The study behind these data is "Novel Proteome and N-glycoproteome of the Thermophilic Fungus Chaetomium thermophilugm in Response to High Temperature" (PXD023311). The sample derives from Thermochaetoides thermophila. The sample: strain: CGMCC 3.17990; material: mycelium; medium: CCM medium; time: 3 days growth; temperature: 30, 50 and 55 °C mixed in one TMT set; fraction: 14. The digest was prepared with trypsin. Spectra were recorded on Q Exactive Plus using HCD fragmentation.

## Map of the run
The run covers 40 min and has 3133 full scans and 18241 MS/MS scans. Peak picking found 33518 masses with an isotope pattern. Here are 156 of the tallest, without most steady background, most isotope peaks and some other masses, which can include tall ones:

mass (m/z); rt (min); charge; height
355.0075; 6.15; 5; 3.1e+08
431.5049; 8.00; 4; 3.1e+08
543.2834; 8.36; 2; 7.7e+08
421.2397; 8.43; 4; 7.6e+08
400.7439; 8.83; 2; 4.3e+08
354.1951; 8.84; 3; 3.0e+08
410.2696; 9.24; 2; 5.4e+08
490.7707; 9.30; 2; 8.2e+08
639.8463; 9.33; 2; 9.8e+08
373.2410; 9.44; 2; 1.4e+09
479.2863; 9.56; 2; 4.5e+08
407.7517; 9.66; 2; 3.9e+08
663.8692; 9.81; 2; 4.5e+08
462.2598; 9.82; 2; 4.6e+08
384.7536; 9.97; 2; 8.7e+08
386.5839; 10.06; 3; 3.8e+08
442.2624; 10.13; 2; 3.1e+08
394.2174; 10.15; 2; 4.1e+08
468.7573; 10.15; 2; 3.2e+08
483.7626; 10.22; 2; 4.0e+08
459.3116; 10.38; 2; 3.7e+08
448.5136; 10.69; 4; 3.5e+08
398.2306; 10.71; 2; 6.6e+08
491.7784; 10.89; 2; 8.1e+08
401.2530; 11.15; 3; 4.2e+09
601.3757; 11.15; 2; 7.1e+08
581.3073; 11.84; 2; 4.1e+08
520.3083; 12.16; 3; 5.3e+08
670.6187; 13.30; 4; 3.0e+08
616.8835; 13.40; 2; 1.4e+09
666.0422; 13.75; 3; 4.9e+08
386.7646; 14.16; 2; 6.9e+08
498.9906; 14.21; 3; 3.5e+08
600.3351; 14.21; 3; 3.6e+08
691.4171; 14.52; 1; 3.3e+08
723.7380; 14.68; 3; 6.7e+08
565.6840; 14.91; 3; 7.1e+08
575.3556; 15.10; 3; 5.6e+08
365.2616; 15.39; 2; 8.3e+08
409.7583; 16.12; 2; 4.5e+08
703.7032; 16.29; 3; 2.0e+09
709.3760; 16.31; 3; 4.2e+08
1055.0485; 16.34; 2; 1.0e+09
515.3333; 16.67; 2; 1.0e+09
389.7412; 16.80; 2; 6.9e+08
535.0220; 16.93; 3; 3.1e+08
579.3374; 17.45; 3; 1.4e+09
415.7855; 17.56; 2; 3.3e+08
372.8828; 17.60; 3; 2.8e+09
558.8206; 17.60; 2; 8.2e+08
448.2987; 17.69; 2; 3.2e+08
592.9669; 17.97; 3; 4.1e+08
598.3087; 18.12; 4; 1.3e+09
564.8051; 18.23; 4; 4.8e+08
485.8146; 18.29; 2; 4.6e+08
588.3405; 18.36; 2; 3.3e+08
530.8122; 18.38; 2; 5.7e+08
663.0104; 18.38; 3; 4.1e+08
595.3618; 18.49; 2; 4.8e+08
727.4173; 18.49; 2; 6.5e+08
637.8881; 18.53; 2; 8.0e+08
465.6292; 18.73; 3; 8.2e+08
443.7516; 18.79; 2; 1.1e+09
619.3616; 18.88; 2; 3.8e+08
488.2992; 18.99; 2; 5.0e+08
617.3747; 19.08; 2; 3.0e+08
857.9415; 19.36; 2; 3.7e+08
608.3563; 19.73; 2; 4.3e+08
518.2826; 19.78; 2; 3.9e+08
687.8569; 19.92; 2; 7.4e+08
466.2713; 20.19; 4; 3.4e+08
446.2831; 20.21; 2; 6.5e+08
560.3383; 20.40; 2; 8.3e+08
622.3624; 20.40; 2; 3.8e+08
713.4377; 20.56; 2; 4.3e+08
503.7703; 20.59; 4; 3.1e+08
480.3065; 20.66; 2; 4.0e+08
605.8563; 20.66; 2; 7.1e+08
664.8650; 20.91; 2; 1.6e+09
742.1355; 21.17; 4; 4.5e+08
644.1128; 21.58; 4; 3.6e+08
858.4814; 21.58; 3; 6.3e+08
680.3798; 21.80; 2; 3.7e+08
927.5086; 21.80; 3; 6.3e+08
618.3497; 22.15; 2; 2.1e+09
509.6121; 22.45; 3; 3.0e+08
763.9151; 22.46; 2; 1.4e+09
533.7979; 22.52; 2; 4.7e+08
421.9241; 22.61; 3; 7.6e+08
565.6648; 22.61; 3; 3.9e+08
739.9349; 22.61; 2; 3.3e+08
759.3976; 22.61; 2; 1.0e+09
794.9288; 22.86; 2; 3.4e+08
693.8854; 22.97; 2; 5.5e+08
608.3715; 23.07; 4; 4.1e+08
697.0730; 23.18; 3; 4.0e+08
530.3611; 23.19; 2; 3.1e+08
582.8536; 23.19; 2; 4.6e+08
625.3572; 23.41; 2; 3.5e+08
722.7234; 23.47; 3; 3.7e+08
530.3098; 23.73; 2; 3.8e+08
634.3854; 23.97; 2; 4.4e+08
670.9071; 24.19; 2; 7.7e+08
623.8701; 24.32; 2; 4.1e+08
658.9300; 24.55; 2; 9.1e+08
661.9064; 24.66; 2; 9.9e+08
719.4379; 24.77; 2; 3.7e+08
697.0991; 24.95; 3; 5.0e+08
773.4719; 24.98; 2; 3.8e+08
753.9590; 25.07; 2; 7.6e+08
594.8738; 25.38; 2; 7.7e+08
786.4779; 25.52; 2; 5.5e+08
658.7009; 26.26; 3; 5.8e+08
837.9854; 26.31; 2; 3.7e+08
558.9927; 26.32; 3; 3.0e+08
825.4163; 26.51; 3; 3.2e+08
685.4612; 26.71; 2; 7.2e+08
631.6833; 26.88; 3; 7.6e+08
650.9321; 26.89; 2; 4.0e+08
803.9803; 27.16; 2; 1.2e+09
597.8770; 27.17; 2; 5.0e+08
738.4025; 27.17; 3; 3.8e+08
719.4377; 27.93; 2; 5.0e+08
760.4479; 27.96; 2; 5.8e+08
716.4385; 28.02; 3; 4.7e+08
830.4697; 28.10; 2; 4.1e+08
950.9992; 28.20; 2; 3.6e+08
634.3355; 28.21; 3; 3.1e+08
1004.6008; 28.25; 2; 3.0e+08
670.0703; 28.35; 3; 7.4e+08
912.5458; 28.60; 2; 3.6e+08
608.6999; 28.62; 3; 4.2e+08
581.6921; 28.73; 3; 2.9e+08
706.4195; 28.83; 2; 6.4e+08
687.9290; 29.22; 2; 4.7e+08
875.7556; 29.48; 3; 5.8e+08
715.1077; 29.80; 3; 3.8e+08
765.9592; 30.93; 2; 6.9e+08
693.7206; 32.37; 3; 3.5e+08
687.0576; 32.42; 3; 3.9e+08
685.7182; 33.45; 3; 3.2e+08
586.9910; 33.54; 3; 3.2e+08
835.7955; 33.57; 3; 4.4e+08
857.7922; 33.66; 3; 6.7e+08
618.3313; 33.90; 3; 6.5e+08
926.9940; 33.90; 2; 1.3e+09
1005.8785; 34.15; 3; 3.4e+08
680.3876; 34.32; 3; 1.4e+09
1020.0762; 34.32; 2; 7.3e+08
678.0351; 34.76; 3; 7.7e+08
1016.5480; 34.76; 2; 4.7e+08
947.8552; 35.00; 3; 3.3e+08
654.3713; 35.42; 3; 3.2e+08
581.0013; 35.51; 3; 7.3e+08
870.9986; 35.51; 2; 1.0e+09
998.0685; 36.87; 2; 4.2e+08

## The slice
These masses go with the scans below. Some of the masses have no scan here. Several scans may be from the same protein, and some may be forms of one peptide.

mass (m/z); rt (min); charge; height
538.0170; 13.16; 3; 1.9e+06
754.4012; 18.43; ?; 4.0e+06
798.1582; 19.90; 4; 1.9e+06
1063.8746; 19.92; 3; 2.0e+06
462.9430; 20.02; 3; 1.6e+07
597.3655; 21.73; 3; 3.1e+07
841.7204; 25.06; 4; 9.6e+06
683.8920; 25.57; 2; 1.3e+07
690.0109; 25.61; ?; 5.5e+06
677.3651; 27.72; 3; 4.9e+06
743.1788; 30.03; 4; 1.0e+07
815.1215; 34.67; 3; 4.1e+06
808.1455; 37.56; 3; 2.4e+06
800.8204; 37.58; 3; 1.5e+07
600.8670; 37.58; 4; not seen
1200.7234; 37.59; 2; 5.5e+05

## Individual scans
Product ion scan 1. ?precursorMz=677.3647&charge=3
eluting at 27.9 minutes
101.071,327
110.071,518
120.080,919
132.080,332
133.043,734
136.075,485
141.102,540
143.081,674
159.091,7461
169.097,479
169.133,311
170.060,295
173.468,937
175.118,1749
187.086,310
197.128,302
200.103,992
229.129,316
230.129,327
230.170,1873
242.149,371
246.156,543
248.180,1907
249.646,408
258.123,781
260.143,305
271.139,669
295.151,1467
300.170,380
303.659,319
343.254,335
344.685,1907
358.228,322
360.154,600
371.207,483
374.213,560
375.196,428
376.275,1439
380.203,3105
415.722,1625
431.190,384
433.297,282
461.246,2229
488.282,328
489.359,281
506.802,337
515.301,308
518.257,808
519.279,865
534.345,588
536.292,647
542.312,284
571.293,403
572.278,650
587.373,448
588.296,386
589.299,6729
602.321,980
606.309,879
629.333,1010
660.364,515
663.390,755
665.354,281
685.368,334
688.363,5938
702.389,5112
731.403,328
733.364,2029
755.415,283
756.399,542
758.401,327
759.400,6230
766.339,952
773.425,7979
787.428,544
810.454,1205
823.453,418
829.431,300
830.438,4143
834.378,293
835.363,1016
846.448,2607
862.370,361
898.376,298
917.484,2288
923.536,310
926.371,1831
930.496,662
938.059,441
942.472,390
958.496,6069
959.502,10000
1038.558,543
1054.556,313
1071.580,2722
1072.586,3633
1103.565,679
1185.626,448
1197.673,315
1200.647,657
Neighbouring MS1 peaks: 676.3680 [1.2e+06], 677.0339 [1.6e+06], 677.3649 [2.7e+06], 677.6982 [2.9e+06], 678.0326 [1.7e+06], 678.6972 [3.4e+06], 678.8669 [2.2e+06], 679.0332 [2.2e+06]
Peak annotations: y1 = 175.118, y2 = 246.156, y3 = 374.213, y4 = 461.246, y6 = 702.389, y7 = 773.425, y8 = 959.502, y9 = 1072.586, y10 = 1200.647, b1 = 358.228, b2 = 518.257, b3 = 589.299, b4 = 688.363, b5 = 759.400, b6 = 830.438, b7 = 958.496, b8 = 1071.580, y2-NH3 = 229.129, y6-NH3 = 685.368, y7-H2O = 755.415, y7-NH3 = 756.399, y8-NH3 = 942.472, b8-NH3 = 1054.556, a4 = 660.364, a5 = 731.403, a7 = 930.496, internal AA = 143.081, internal AQ = 200.103, internal WA-CO = 230.129, internal QL = 242.149, internal WA = 258.123, internal AAQ = 271.139, internal LW = 300.170, internal LWA = 371.207, imm Q = 101.071, imm C(cam) = 133.043, imm W = 159.091, intact tag = 230.170
Rank 1: (+229.16)-QC(+57.02)AVAAQLWAIQSQAR, 99%
Source protein: Uncharacterized protein (CTHT_0042340, G0SAH8, Chaetomium thermophilum)
Likely co-fragmented peptide: (+229.16)-M(+15.99)AASC(+57.02)C(+57.02)WALMNIAER, 3+, precursor 676.98. Ions: y3 = 375.196, y4 = 488.282, b3 = 519.279, y5 = 602.321, b4 = 606.309, y6 = 733.364, b5 = 766.339, y7 = 846.448, y8 = 917.484, b6 = 926.371, y9 = 1103.565

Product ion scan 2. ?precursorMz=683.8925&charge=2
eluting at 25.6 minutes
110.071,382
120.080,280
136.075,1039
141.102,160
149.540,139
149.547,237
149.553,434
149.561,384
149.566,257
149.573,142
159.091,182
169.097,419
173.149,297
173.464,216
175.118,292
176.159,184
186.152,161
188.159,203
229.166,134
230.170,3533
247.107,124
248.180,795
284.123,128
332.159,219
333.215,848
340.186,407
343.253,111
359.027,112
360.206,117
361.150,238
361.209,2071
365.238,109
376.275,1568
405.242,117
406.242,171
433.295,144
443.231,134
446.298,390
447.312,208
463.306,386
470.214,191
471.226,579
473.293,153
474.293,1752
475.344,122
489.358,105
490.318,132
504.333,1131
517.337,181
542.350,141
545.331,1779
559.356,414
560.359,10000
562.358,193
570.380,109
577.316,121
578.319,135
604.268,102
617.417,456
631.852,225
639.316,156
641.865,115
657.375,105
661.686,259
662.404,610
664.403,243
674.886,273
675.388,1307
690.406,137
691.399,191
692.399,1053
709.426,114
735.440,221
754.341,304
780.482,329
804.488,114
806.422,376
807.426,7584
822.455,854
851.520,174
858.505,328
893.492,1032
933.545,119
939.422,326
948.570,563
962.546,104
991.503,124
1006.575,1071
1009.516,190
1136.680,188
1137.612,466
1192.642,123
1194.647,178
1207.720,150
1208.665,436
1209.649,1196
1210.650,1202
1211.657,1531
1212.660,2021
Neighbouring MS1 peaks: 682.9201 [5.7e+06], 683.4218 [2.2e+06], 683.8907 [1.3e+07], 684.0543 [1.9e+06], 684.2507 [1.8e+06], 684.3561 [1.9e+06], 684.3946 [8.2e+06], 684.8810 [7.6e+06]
Peak annotations: y1 = 376.275, y2 = 463.306, y3 = 560.359, y4 = 675.388, y5 = 822.455, y6 = 893.492, y7 = 1006.575, b1 = 361.209, b2 = 474.293, b3 = 545.331, b4 = 692.399, b5 = 807.426, b7 = 991.503, y3-H2O = 542.350, y4-H2O = 657.375, a1 = 333.215, a2 = 446.298, a3 = 517.337, a4 = 664.403, parent-H2O++ = 674.886, imm F = 120.080, intact tag = 230.170
Rank 1: (+229.16)-MLAFDPSK(+229.16), 99%
Source protein: Mitogen-activated protein kinase (CTHT_0063880, G0SEI6, Chaetomium thermophilum)

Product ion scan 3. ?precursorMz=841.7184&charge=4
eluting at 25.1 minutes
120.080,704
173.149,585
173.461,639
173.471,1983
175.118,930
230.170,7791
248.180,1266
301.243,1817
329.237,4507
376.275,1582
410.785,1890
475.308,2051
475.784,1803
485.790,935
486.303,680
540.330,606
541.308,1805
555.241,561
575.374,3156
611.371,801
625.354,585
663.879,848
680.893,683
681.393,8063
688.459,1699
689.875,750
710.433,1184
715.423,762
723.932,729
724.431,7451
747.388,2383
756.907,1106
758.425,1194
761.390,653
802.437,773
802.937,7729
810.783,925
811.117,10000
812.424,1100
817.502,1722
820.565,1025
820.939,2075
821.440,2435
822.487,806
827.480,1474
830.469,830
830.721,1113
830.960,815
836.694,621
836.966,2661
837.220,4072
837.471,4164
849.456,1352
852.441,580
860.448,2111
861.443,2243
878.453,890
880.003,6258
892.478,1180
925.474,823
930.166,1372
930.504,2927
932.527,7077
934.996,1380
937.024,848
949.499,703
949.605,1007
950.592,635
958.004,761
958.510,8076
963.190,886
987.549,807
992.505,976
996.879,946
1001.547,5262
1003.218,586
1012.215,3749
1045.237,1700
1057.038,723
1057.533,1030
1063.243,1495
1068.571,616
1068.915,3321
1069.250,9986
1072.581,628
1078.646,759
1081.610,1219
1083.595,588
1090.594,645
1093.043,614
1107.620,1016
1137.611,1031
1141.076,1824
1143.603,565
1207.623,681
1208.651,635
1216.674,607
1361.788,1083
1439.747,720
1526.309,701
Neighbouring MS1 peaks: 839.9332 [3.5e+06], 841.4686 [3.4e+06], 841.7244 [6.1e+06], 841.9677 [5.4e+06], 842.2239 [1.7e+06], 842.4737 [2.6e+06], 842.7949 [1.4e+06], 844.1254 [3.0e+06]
Peak annotations: y1 = 376.275, y3 = 820.565, y3++ = 410.785, y4 = 949.605, y4++ = 475.308, y5 = 1078.646, y7 = 1361.788, y7++ = 681.393, y10++ = 802.937, y11++ = 860.448, y13++ = 958.510, y14+++ = 758.425, y16+++ = 811.117, y17+++ = 849.456, y18+++ = 892.478, y19+++ = 930.166, y20+++ = 963.190, y21+++ = 1012.215, b1 = 329.237, b3 = 575.374, b4 = 688.459, b5 = 817.502, b6 = 932.527, b8 = 1090.594, b9++ = 724.431, b11++ = 822.487, b12++ = 880.003, b14++ = 937.024, b15++ = 1001.547, b18++ = 1207.623, y13-H2O++ = 949.499, b8-H2O = 1072.581, b9-H2O++ = 715.423, a1 = 301.243, parent-H2O++++ = 836.966, parent-NH3++++ = 837.220, internal PVDGGE = 555.241, imm F = 120.080, intact tag = 230.170, parent-NH3++++ 13C = 837.471, y19+++ 13C = 930.504
Rank 1: (+229.16)-VFVIEDGTK(+229.16)PVDGGEPWEESK(+229.16)K(+229.16) at M+1, 99%
Source protein: nicotinamidase (CTHT_0055280, G0SBY9, Chaetomium thermophilum)

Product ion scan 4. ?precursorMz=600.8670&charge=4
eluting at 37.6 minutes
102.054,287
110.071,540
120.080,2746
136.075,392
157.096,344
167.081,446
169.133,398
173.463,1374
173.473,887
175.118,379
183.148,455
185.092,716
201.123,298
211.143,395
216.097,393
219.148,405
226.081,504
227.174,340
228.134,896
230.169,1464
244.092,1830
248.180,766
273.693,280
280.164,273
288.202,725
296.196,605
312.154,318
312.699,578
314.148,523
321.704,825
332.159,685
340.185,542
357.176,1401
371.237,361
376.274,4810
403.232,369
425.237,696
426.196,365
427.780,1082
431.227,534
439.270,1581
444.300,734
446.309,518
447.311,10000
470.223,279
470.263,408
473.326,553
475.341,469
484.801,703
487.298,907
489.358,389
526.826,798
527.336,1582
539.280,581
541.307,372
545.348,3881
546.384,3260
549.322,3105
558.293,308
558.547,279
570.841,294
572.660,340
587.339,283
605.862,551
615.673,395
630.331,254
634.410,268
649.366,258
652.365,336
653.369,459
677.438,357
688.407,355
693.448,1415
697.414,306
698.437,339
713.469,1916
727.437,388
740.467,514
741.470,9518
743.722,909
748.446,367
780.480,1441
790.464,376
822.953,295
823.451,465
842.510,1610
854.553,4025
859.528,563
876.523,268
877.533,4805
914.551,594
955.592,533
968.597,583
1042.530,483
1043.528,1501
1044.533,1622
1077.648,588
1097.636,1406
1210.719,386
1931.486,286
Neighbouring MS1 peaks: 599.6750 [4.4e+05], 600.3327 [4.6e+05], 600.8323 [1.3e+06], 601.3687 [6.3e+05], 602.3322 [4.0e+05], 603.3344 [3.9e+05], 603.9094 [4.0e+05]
Peak annotations: y1 = 376.274, y2 = 447.311, y3 = 546.384, y3++ = 273.693, y4 = 693.448, y5 = 780.480, y6 = 877.533, y6++ = 439.270, y8 = 1077.648, b2 = 444.300, b3 = 545.348, b5 = 741.470, b6 = 854.553, b7 = 968.597, b8 = 1097.636, b9 = 1210.719, y6-H2O = 859.528, y7-NH3++ = 487.298, b3-H2O = 527.336, a5 = 713.469, internal PS-CO = 157.096, internal PS-H2O = 167.081, internal LP-CO = 183.148, internal PS = 185.092, internal LS = 201.123, internal LP = 211.143, internal NE-CO = 216.097, internal NE-H2O = 226.081, internal LL = 227.174, internal IN = 228.134, internal NE = 244.092, internal PSF-H2O = 314.148, internal PSF = 332.159, internal INE = 357.176, internal PSFV = 431.227, internal INEL = 470.263, imm E = 102.054, imm F = 120.080, intact tag = 230.169
Rank 1: (+229.16)-TITPVINELLSLPSFVAK(+229.16), 99%
Source protein: nicotinamidase (CTHT_0055280, G0SBY9, Chaetomium thermophilum)

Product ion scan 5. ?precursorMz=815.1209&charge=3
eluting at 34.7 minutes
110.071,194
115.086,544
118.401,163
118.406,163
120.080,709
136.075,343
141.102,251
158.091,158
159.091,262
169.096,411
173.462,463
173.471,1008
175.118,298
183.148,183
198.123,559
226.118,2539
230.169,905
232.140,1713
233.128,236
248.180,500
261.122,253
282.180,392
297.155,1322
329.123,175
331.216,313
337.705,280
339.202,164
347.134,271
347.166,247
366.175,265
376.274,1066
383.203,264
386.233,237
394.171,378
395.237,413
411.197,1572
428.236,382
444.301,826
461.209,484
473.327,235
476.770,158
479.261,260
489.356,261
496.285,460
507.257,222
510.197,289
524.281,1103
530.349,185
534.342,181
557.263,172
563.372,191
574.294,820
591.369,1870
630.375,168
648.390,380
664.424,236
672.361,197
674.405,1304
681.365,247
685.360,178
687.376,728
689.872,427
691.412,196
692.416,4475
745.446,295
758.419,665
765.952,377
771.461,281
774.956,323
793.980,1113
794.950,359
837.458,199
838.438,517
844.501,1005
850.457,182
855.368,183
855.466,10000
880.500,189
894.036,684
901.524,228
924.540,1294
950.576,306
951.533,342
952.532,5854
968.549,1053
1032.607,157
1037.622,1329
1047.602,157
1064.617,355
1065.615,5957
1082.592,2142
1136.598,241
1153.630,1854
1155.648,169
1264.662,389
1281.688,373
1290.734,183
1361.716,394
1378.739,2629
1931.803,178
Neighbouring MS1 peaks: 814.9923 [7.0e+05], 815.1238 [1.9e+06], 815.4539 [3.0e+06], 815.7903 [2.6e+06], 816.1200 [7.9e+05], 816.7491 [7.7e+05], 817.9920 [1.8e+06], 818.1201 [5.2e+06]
Peak annotations: y1 = 175.118, y2 = 232.140, y3 = 347.166, y4 = 461.209, y5 = 574.294, y6 = 687.376, y7 = 758.419, y8 = 855.466, y8++ = 428.236, y9 = 968.549, y10 = 1082.592, y11 = 1153.630, y12 = 1281.688, y13 = 1378.739, y13++ = 689.872, b1 = 331.216, b2 = 444.301, b3 = 591.369, b4 = 692.416, b6 = 952.532, b7 = 1065.615, b9 = 1290.734, y1-NH3 = 158.091, y5-NH3 = 557.263, y8-H2O = 837.458, y8-NH3 = 838.438, y11-NH3 = 1136.598, y12-NH3 = 1264.662, y13-NH3 = 1361.716, y13-NH3++ = 681.365, b4-H2O = 674.405, b5-H2O = 771.461, b7-H2O = 1047.602, a3 = 563.372, a4 = 664.424, a6 = 924.540, a7 = 1037.622, internal PA-CO = 141.102, internal PA = 169.096, internal PQ-CO = 198.123, internal PQ = 226.118, internal PY-CO = 233.128, internal PY = 261.122, internal LPA = 282.180, internal PQA = 297.155, internal LPQ = 339.202, internal PQAN = 411.197, internal PQANL = 524.281, imm F = 120.080, imm Y = 136.075, intact tag = 230.169
Rank 1: (+229.16)-TLFTPYLPQANLPALLNDGR, 99%
Source protein: RNB domain-containing protein (CTHT_0027950, G0S7F4, Chaetomium thermophilum)

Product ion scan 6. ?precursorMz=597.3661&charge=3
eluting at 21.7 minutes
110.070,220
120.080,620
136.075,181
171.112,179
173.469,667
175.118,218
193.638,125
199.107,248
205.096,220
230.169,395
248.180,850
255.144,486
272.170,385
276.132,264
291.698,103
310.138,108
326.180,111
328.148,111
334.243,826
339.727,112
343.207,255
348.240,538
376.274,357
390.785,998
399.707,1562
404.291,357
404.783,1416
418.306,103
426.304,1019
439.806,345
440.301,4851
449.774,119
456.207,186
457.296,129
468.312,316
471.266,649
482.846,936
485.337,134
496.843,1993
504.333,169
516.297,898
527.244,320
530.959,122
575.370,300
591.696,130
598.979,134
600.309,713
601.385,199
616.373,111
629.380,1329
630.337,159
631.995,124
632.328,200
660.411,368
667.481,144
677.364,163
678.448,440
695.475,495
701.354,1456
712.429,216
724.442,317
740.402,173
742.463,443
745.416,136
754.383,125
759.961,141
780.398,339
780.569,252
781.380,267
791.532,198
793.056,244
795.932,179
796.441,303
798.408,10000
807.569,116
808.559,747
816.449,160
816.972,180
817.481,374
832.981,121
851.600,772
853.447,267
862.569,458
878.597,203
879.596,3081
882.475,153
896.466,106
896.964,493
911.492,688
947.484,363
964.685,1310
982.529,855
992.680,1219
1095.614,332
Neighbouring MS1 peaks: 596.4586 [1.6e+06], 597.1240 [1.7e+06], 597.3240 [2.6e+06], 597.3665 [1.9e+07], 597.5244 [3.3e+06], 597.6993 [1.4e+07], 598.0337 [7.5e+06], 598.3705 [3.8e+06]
Peak annotations: y1 = 175.118, y2 = 272.170, y3 = 343.207, y4 = 471.266, y5 = 600.309, y6 = 701.354, y7 = 798.408, y7++ = 399.707, y8 = 911.492, y9 = 982.529, y10 = 1095.614, b1++ = 193.638, b2 = 485.337, b3++ = 291.698, b4 = 695.475, b4++ = 348.240, b5 = 808.559, b5++ = 404.783, b6 = 879.596, b6++ = 440.301, b7 = 992.680, b7++ = 496.843, b10++ = 660.411, b11++ = 724.442, b12++ = 759.961, y2-NH3 = 255.144, y3-NH3 = 326.180, y7-H2O = 780.398, y7-NH3 = 781.380, b2-NH3 = 468.312, b4-NH3 = 678.448, b4-NH3++ = 339.727, b5-NH3 = 791.532, b6-NH3 = 862.569, a4 = 667.481, a6 = 851.600, a7 = 964.685, internal PT-CO = 171.112, internal PT = 199.107, internal PTE-H2O = 310.138, internal PTE = 328.148, internal PTEQ = 456.207, internal PTEQA = 527.244, intact tag = 230.169
Rank 1: (+229.16)-RVPLIAIPTEQAPR, 99%
Source protein: RNB domain-containing protein (CTHT_0027950, G0S7F4, Chaetomium thermophilum)

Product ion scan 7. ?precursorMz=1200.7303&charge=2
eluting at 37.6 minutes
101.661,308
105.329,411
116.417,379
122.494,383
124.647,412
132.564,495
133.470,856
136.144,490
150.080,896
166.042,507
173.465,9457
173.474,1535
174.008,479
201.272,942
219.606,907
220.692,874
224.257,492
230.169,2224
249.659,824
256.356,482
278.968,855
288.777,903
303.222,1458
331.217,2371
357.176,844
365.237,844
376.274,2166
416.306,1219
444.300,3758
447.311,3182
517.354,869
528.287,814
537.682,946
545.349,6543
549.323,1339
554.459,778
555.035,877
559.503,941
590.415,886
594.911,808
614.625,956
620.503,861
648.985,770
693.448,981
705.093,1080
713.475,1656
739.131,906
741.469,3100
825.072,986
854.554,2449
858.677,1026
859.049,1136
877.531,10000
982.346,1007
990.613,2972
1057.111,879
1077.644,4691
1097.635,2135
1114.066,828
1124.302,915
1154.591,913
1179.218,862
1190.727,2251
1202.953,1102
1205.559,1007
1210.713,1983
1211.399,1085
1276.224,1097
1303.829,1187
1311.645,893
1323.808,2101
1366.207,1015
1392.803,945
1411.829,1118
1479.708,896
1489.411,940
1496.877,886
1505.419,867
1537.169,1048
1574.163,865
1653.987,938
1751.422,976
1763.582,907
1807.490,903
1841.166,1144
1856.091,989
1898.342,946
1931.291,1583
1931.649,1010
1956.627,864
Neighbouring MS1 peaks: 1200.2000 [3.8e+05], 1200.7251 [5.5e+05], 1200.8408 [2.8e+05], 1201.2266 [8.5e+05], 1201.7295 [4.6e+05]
Same neutral mass as scan 4, in a different charge state and at about the same time. Shared peaks include that scan's b6, b8, b9, y1, y2, y4, y6 and y8.
Peak annotations: y1 = 376.274, y2 = 447.311, y4 = 693.448, y6 = 877.531, y7 = 990.613, y8 = 1077.644, y9 = 1190.727, y15 = 1856.091, b1 = 331.217, b2 = 444.300, b3 = 545.349, b5 = 741.469, b6 = 854.554, b8 = 1097.635, b9 = 1210.713, b10 = 1323.808, a1 = 303.222, a2 = 416.306, a3 = 517.354, a5 = 713.475, internal INE = 357.176, intact tag = 230.169
Rank 1: (+229.16)-TITPVINELLSLPSFVAK(+229.16), 99%
Source protein: nicotinamidase (CTHT_0055280, G0SBY9, Chaetomium thermophilum)

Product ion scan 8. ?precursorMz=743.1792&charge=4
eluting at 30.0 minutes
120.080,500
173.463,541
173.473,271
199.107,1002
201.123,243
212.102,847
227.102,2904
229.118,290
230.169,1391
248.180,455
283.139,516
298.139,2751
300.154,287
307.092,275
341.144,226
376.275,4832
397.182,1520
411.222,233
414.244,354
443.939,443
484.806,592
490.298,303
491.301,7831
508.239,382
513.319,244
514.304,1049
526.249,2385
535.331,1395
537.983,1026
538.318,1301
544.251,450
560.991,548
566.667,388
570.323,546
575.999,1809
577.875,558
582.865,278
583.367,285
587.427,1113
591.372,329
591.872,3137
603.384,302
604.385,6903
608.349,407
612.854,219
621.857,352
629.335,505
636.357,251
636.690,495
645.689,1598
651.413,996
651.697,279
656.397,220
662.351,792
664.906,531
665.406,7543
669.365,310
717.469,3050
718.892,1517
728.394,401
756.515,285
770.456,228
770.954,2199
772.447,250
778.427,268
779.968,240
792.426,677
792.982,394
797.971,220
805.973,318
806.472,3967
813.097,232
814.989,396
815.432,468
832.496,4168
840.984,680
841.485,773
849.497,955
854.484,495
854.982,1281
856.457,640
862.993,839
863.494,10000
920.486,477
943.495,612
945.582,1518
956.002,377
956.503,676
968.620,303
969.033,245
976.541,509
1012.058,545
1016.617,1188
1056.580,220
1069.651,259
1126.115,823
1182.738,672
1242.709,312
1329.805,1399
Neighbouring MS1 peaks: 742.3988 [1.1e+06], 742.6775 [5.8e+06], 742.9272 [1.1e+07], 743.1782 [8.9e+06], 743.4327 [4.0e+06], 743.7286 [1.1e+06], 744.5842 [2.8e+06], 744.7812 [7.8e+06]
Peak annotations: y1 = 376.275, y2 = 491.301, y3 = 604.385, y4 = 717.469, y5 = 832.496, y6 = 945.582, y7 = 1016.617, y9 = 1242.709, y9++ = 621.857, b1 = 587.427, b4++ = 484.806, b5 = 1069.651, b5++ = 535.331, b6 = 1182.738, b6++ = 591.872, b7 = 1329.805, b7++ = 665.406, b7+++ = 443.939, b9++ = 770.954, b9+++ = 514.304, b10++ = 806.472, b10+++ = 537.983, b11++ = 863.494, b11+++ = 575.999, b12+++ = 608.349, b13++ = 976.541, b14++ = 1012.058, b16++ = 1126.115, y9-H2O++ = 612.854, b6-H2O++ = 582.865, b7-H2O++ = 656.397, b11-H2O++ = 854.484, b11-NH3++ = 854.982, internal PE-CO = 199.107, internal LD-CO = 201.123, internal PN = 212.102, internal PE = 227.102, internal LD = 229.118, internal PNA = 283.139, internal PEA = 298.139, internal ALD = 300.154, internal NPE = 341.144, internal PNAN = 397.182, internal PEAL = 411.222, internal PEALD = 526.249, imm F = 120.080, intact tag = 230.169, b10+++ 13C = 538.318, b6-H2O++ 13C = 583.367
Rank 1: (+229.16)-K(+229.16)PFHTLFPNANPEALDLLDK(+229.16) at M+2, 99%
Source protein: Mitogen-activated protein kinase (CTHT_0063880, G0SEI6, Chaetomium thermophilum)

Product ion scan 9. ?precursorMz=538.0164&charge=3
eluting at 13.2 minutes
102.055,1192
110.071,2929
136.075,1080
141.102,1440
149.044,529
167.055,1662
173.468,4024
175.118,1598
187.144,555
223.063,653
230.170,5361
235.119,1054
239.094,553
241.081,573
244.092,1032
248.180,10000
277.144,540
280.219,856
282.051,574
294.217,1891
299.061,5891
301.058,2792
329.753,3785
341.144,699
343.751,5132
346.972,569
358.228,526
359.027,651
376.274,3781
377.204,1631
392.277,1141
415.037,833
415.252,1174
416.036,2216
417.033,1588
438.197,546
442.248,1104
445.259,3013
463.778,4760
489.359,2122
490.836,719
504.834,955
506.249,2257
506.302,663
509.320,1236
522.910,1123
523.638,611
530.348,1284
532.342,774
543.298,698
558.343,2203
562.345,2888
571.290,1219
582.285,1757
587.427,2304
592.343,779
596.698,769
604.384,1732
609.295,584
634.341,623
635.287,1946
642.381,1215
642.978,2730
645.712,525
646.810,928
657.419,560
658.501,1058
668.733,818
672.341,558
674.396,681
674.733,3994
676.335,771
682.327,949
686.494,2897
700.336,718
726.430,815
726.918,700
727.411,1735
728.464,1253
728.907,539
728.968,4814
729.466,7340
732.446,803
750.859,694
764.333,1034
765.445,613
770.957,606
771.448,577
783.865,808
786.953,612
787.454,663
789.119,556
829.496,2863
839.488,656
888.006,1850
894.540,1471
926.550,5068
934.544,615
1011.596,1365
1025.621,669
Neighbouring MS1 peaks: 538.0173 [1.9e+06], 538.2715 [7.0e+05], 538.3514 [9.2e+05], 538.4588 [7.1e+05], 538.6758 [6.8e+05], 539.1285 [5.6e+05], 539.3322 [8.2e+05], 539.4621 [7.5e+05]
Peak annotations: y1 = 376.274, y2 = 489.359, y3 = 604.384, y4 = 732.446, y5 = 829.496, y5++ = 415.252, y6 = 926.550, y6++ = 463.778, y7 = 1025.621, b1 = 587.427, b1++ = 294.217, b2 = 686.494, b2++ = 343.751, b3++ = 392.277, b5++ = 504.834, b6++ = 562.345, a2 = 658.501, parent-NH3+++ = 532.342, internal PQD = 341.144, internal PPQD = 438.197, intact tag = 230.170
Rank 1: (+229.16)-K(+229.16)VPPQDIK(+229.16), 99%
Source protein: polynucleotide adenylyltransferase (CTHT_0029400, G0S852, Chaetomium thermophilum)

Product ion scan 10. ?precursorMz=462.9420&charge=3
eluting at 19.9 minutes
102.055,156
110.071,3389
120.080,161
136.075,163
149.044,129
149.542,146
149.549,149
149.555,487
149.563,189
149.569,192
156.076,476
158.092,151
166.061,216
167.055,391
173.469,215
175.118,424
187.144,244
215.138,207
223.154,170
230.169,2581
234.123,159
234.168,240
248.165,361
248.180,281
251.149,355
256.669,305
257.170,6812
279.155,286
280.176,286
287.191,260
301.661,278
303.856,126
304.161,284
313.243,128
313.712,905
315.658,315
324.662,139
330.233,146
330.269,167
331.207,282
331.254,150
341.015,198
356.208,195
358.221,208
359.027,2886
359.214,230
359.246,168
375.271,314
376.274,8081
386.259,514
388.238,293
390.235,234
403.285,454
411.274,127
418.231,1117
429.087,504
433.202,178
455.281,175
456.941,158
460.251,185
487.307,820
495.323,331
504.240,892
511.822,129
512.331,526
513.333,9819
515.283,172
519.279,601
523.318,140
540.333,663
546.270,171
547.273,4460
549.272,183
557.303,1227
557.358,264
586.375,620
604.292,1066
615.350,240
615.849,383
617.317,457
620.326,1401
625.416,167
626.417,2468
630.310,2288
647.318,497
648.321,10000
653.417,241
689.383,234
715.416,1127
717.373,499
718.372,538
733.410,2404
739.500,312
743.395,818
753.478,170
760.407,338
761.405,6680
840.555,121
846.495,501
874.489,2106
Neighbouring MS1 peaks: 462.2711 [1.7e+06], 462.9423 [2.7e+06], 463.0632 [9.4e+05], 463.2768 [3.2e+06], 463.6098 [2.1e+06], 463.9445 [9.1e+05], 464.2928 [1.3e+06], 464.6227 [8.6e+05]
Peak annotations: y1 = 376.274, y2 = 513.333, y2++ = 257.170, y3 = 626.417, y3++ = 313.712, y4 = 739.500, y5 = 840.555, b1 = 287.191, b2 = 418.231, b3 = 547.273, b4 = 648.321, b5 = 761.405, b6 = 874.489, y1-NH3 = 359.246, y2-H2O = 495.323, b4-H2O = 630.310, b5-H2O = 743.395, a2 = 390.235, a3 = 519.279, a4 = 620.326, a5 = 733.410, a6 = 846.495, parent-H2O+++ = 456.941, internal TL-CO = 187.144, internal TL = 215.138, internal LH-CO = 223.154, internal LH = 251.149, imm E = 102.055, imm H = 110.071, intact tag = 230.169
Rank 1: (+229.16)-GMETLLHK(+229.16), 99%
Source protein: RNB domain-containing protein (CTHT_0027950, G0S7F4, Chaetomium thermophilum)

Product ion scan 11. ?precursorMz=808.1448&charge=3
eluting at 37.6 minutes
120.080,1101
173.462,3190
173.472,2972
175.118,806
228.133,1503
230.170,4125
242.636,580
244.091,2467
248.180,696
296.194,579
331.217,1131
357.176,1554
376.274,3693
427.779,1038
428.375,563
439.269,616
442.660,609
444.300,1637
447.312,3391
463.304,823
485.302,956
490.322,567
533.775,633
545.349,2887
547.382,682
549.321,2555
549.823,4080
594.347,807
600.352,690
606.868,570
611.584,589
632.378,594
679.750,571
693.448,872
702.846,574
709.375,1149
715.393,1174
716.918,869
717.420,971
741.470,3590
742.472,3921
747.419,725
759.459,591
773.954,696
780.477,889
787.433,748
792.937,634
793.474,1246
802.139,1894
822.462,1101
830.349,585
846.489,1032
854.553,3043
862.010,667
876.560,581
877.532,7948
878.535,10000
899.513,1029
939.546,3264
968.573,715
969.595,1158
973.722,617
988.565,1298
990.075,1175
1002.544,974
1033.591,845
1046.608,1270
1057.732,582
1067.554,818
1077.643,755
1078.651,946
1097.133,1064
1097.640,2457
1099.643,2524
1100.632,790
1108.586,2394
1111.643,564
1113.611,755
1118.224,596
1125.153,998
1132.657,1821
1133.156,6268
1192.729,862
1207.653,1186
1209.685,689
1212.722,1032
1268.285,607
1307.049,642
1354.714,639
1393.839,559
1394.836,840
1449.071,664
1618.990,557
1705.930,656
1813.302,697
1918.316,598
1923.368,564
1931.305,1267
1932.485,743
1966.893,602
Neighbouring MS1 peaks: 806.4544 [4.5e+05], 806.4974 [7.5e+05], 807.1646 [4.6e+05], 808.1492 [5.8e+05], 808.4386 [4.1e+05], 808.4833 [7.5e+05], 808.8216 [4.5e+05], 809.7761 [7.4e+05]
Peak annotations: none
Rank 1: no peptide assigned

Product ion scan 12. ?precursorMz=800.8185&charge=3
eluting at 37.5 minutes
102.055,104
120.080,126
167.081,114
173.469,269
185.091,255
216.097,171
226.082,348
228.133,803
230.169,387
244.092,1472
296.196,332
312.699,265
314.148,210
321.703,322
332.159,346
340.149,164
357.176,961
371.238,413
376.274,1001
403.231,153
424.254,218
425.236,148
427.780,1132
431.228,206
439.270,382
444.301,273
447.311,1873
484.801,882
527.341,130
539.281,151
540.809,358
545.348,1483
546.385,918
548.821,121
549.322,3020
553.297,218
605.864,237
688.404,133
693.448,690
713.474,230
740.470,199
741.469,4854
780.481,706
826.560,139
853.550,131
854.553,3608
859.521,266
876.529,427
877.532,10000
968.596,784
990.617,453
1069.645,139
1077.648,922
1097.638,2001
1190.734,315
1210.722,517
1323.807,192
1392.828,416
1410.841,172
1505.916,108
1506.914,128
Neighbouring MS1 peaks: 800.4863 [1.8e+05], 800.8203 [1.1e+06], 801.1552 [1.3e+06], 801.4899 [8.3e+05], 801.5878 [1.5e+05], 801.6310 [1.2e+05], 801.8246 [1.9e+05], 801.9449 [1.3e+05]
The same neutral mass as scan 4, in a different charge state and at about the same time. Recurring here: scan 4's y1, y2, y3, y4, y5, y6, y6++ and y8.
Peak annotations: y1 = 376.274, y2 = 447.311, y3 = 546.385, y4 = 693.448, y5 = 780.481, y6 = 877.532, y6++ = 439.270, y7 = 990.617, y8 = 1077.648, y9 = 1190.734, b2 = 444.301, b3 = 545.348, b5 = 741.469, b6 = 854.553, b7 = 968.596, b8 = 1097.638, b9 = 1210.722, b10 = 1323.807, b11 = 1410.841, y6-H2O = 859.521, b3-H2O = 527.341, b11-H2O = 1392.828, b12-H2O = 1505.916, a5 = 713.474, a6 = 826.560, a8 = 1069.645, internal PS-H2O = 167.081, internal PS = 185.091, internal NE-CO = 216.097, internal NE-H2O = 226.082, internal IN = 228.133, internal NE = 244.092, internal PSF-H2O = 314.148, internal PSF = 332.159, internal INE = 357.176, internal PVIN = 424.254, internal PSFV = 431.228, internal PVINE = 553.297, imm E = 102.055, imm F = 120.080, intact tag = 230.169, b12-H2O 13C = 1506.914
Rank 1: (+229.16)-TITPVINELLSLPSFVAK(+229.16), 99%
Source protein: nicotinamidase (CTHT_0055280, G0SBY9, Chaetomium thermophilum)

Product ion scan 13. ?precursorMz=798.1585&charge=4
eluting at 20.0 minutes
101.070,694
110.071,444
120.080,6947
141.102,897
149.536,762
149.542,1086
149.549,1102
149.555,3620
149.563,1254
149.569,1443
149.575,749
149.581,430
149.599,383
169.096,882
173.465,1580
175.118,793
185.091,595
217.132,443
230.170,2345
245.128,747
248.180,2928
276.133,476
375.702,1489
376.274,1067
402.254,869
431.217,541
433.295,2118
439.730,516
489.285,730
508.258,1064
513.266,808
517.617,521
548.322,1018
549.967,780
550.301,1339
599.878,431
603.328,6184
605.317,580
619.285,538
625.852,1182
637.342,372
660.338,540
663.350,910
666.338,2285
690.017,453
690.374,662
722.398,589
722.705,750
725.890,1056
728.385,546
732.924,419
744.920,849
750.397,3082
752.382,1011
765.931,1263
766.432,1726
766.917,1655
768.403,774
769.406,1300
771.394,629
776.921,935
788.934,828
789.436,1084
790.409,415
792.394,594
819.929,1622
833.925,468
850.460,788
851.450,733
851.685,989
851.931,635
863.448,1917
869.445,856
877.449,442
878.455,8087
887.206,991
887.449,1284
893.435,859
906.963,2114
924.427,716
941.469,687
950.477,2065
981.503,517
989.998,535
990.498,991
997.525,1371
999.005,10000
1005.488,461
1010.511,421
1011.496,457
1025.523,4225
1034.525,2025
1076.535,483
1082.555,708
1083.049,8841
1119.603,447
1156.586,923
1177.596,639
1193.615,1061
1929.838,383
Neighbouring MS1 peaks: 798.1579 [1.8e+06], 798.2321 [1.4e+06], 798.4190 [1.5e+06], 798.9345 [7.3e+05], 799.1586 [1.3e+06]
Peak annotations: y1 = 376.274, y2 = 433.295, y3 = 548.322, y4 = 663.350, y5 = 792.394, y6 = 893.435, y7++ = 625.852, y8++ = 690.374, y9++ = 725.890, y10++ = 769.406, y11++ = 819.929, y12++ = 863.448, y13++ = 906.963, y14++ = 950.477, y15++ = 999.005, y15+++ = 666.338, y16++ = 1034.525, y16+++ = 690.017, y17++ = 1083.049, y18++ = 1156.586, y18+++ = 771.394, b2 = 402.254, b3 = 489.285, b4 = 603.328, b5 = 750.397, b6 = 878.455, b7 = 1025.523, b9 = 1193.615, y14-H2O++ = 941.469, y15-H2O++ = 989.998, y15-NH3++ = 990.498, a5 = 722.398, a6 = 850.460, a7 = 997.525, internal PA-CO = 141.102, internal PA = 169.096, internal PS = 185.091, internal FP-CO = 217.132, internal FP = 245.128, internal FQ = 276.133, imm Q = 101.070, imm F = 120.080, intact tag = 230.170
Rank 1: (+229.16)-TASNFQFPAPSSSTSAEK(+229.16)TEDDGK(+229.16), 99%
Source protein: RNB domain-containing protein (CTHT_0027950, G0S7F4, Chaetomium thermophilum)

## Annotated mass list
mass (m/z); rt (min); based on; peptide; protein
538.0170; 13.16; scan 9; (+229.16)-K(+229.16)VPPQDIK(+229.16); polynucleotide adenylyltransferase (G0S852)
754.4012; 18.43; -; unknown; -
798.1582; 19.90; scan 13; (+229.16)-TASNFQFPAPSSSTSAEK(+229.16)TEDDGK(+229.16); RNB domain-containing protein (G0S7F4)
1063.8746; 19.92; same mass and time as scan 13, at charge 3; (+229.16)-TASNFQFPAPSSSTSAEK(+229.16)TEDDGK(+229.16); RNB domain-containing protein (G0S7F4)
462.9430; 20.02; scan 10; (+229.16)-GMETLLHK(+229.16); RNB domain-containing protein (G0S7F4)
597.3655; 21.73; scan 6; (+229.16)-RVPLIAIPTEQAPR; RNB domain-containing protein (G0S7F4)
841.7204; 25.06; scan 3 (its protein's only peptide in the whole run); (+229.16)-VFVIEDGTK(+229.16)PVDGGEPWEESK(+229.16)K(+229.16) at M+1; nicotinamidase (G0SBY9) (rests on one peptide)
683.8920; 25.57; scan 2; (+229.16)-MLAFDPSK(+229.16); Mitogen-activated protein kinase (G0SEI6)
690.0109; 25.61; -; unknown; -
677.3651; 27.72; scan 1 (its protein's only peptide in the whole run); (+229.16)-QC(+57.02)AVAAQLWAIQSQAR; Uncharacterized protein (G0SAH8) (rests on one peptide)
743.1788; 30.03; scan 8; (+229.16)-K(+229.16)PFHTLFPNANPEALDLLDK(+229.16) at M+2; Mitogen-activated protein kinase (G0SEI6)
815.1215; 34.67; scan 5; (+229.16)-TLFTPYLPQANLPALLNDGR; RNB domain-containing protein (G0S7F4)
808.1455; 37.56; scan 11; unknown; -
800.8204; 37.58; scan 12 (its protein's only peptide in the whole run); (+229.16)-TITPVINELLSLPSFVAK(+229.16); nicotinamidase (G0SBY9) (rests on one peptide)
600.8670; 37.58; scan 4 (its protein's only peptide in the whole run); (+229.16)-TITPVINELLSLPSFVAK(+229.16); nicotinamidase (G0SBY9) (rests on one peptide)
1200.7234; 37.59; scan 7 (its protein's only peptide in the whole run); (+229.16)-TITPVINELLSLPSFVAK(+229.16); nicotinamidase (G0SBY9) (rests on one peptide)

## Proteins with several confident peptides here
- Scans 2 and 8: 2 peptides of Mitogen-activated protein kinase (CTHT_0063880, G0SEI6, Chaetomium thermophilum). These scans cover residues 274-301 of its 411 residues.
- Scans 3, 4, 7 and 12: 2 peptides of nicotinamidase (CTHT_0055280, G0SBY9, Chaetomium thermophilum). These scans cover residues 36-53 and 192-213 of its 240 residues.
- Scans 5, 6, 10 and 13: 4 peptides of RNB domain-containing protein (CTHT_0027950, G0S7F4, Chaetomium thermophilum). These scans cover residues 195-218, 409-428, 630-643 and 1003-1010 of its 1348 residues.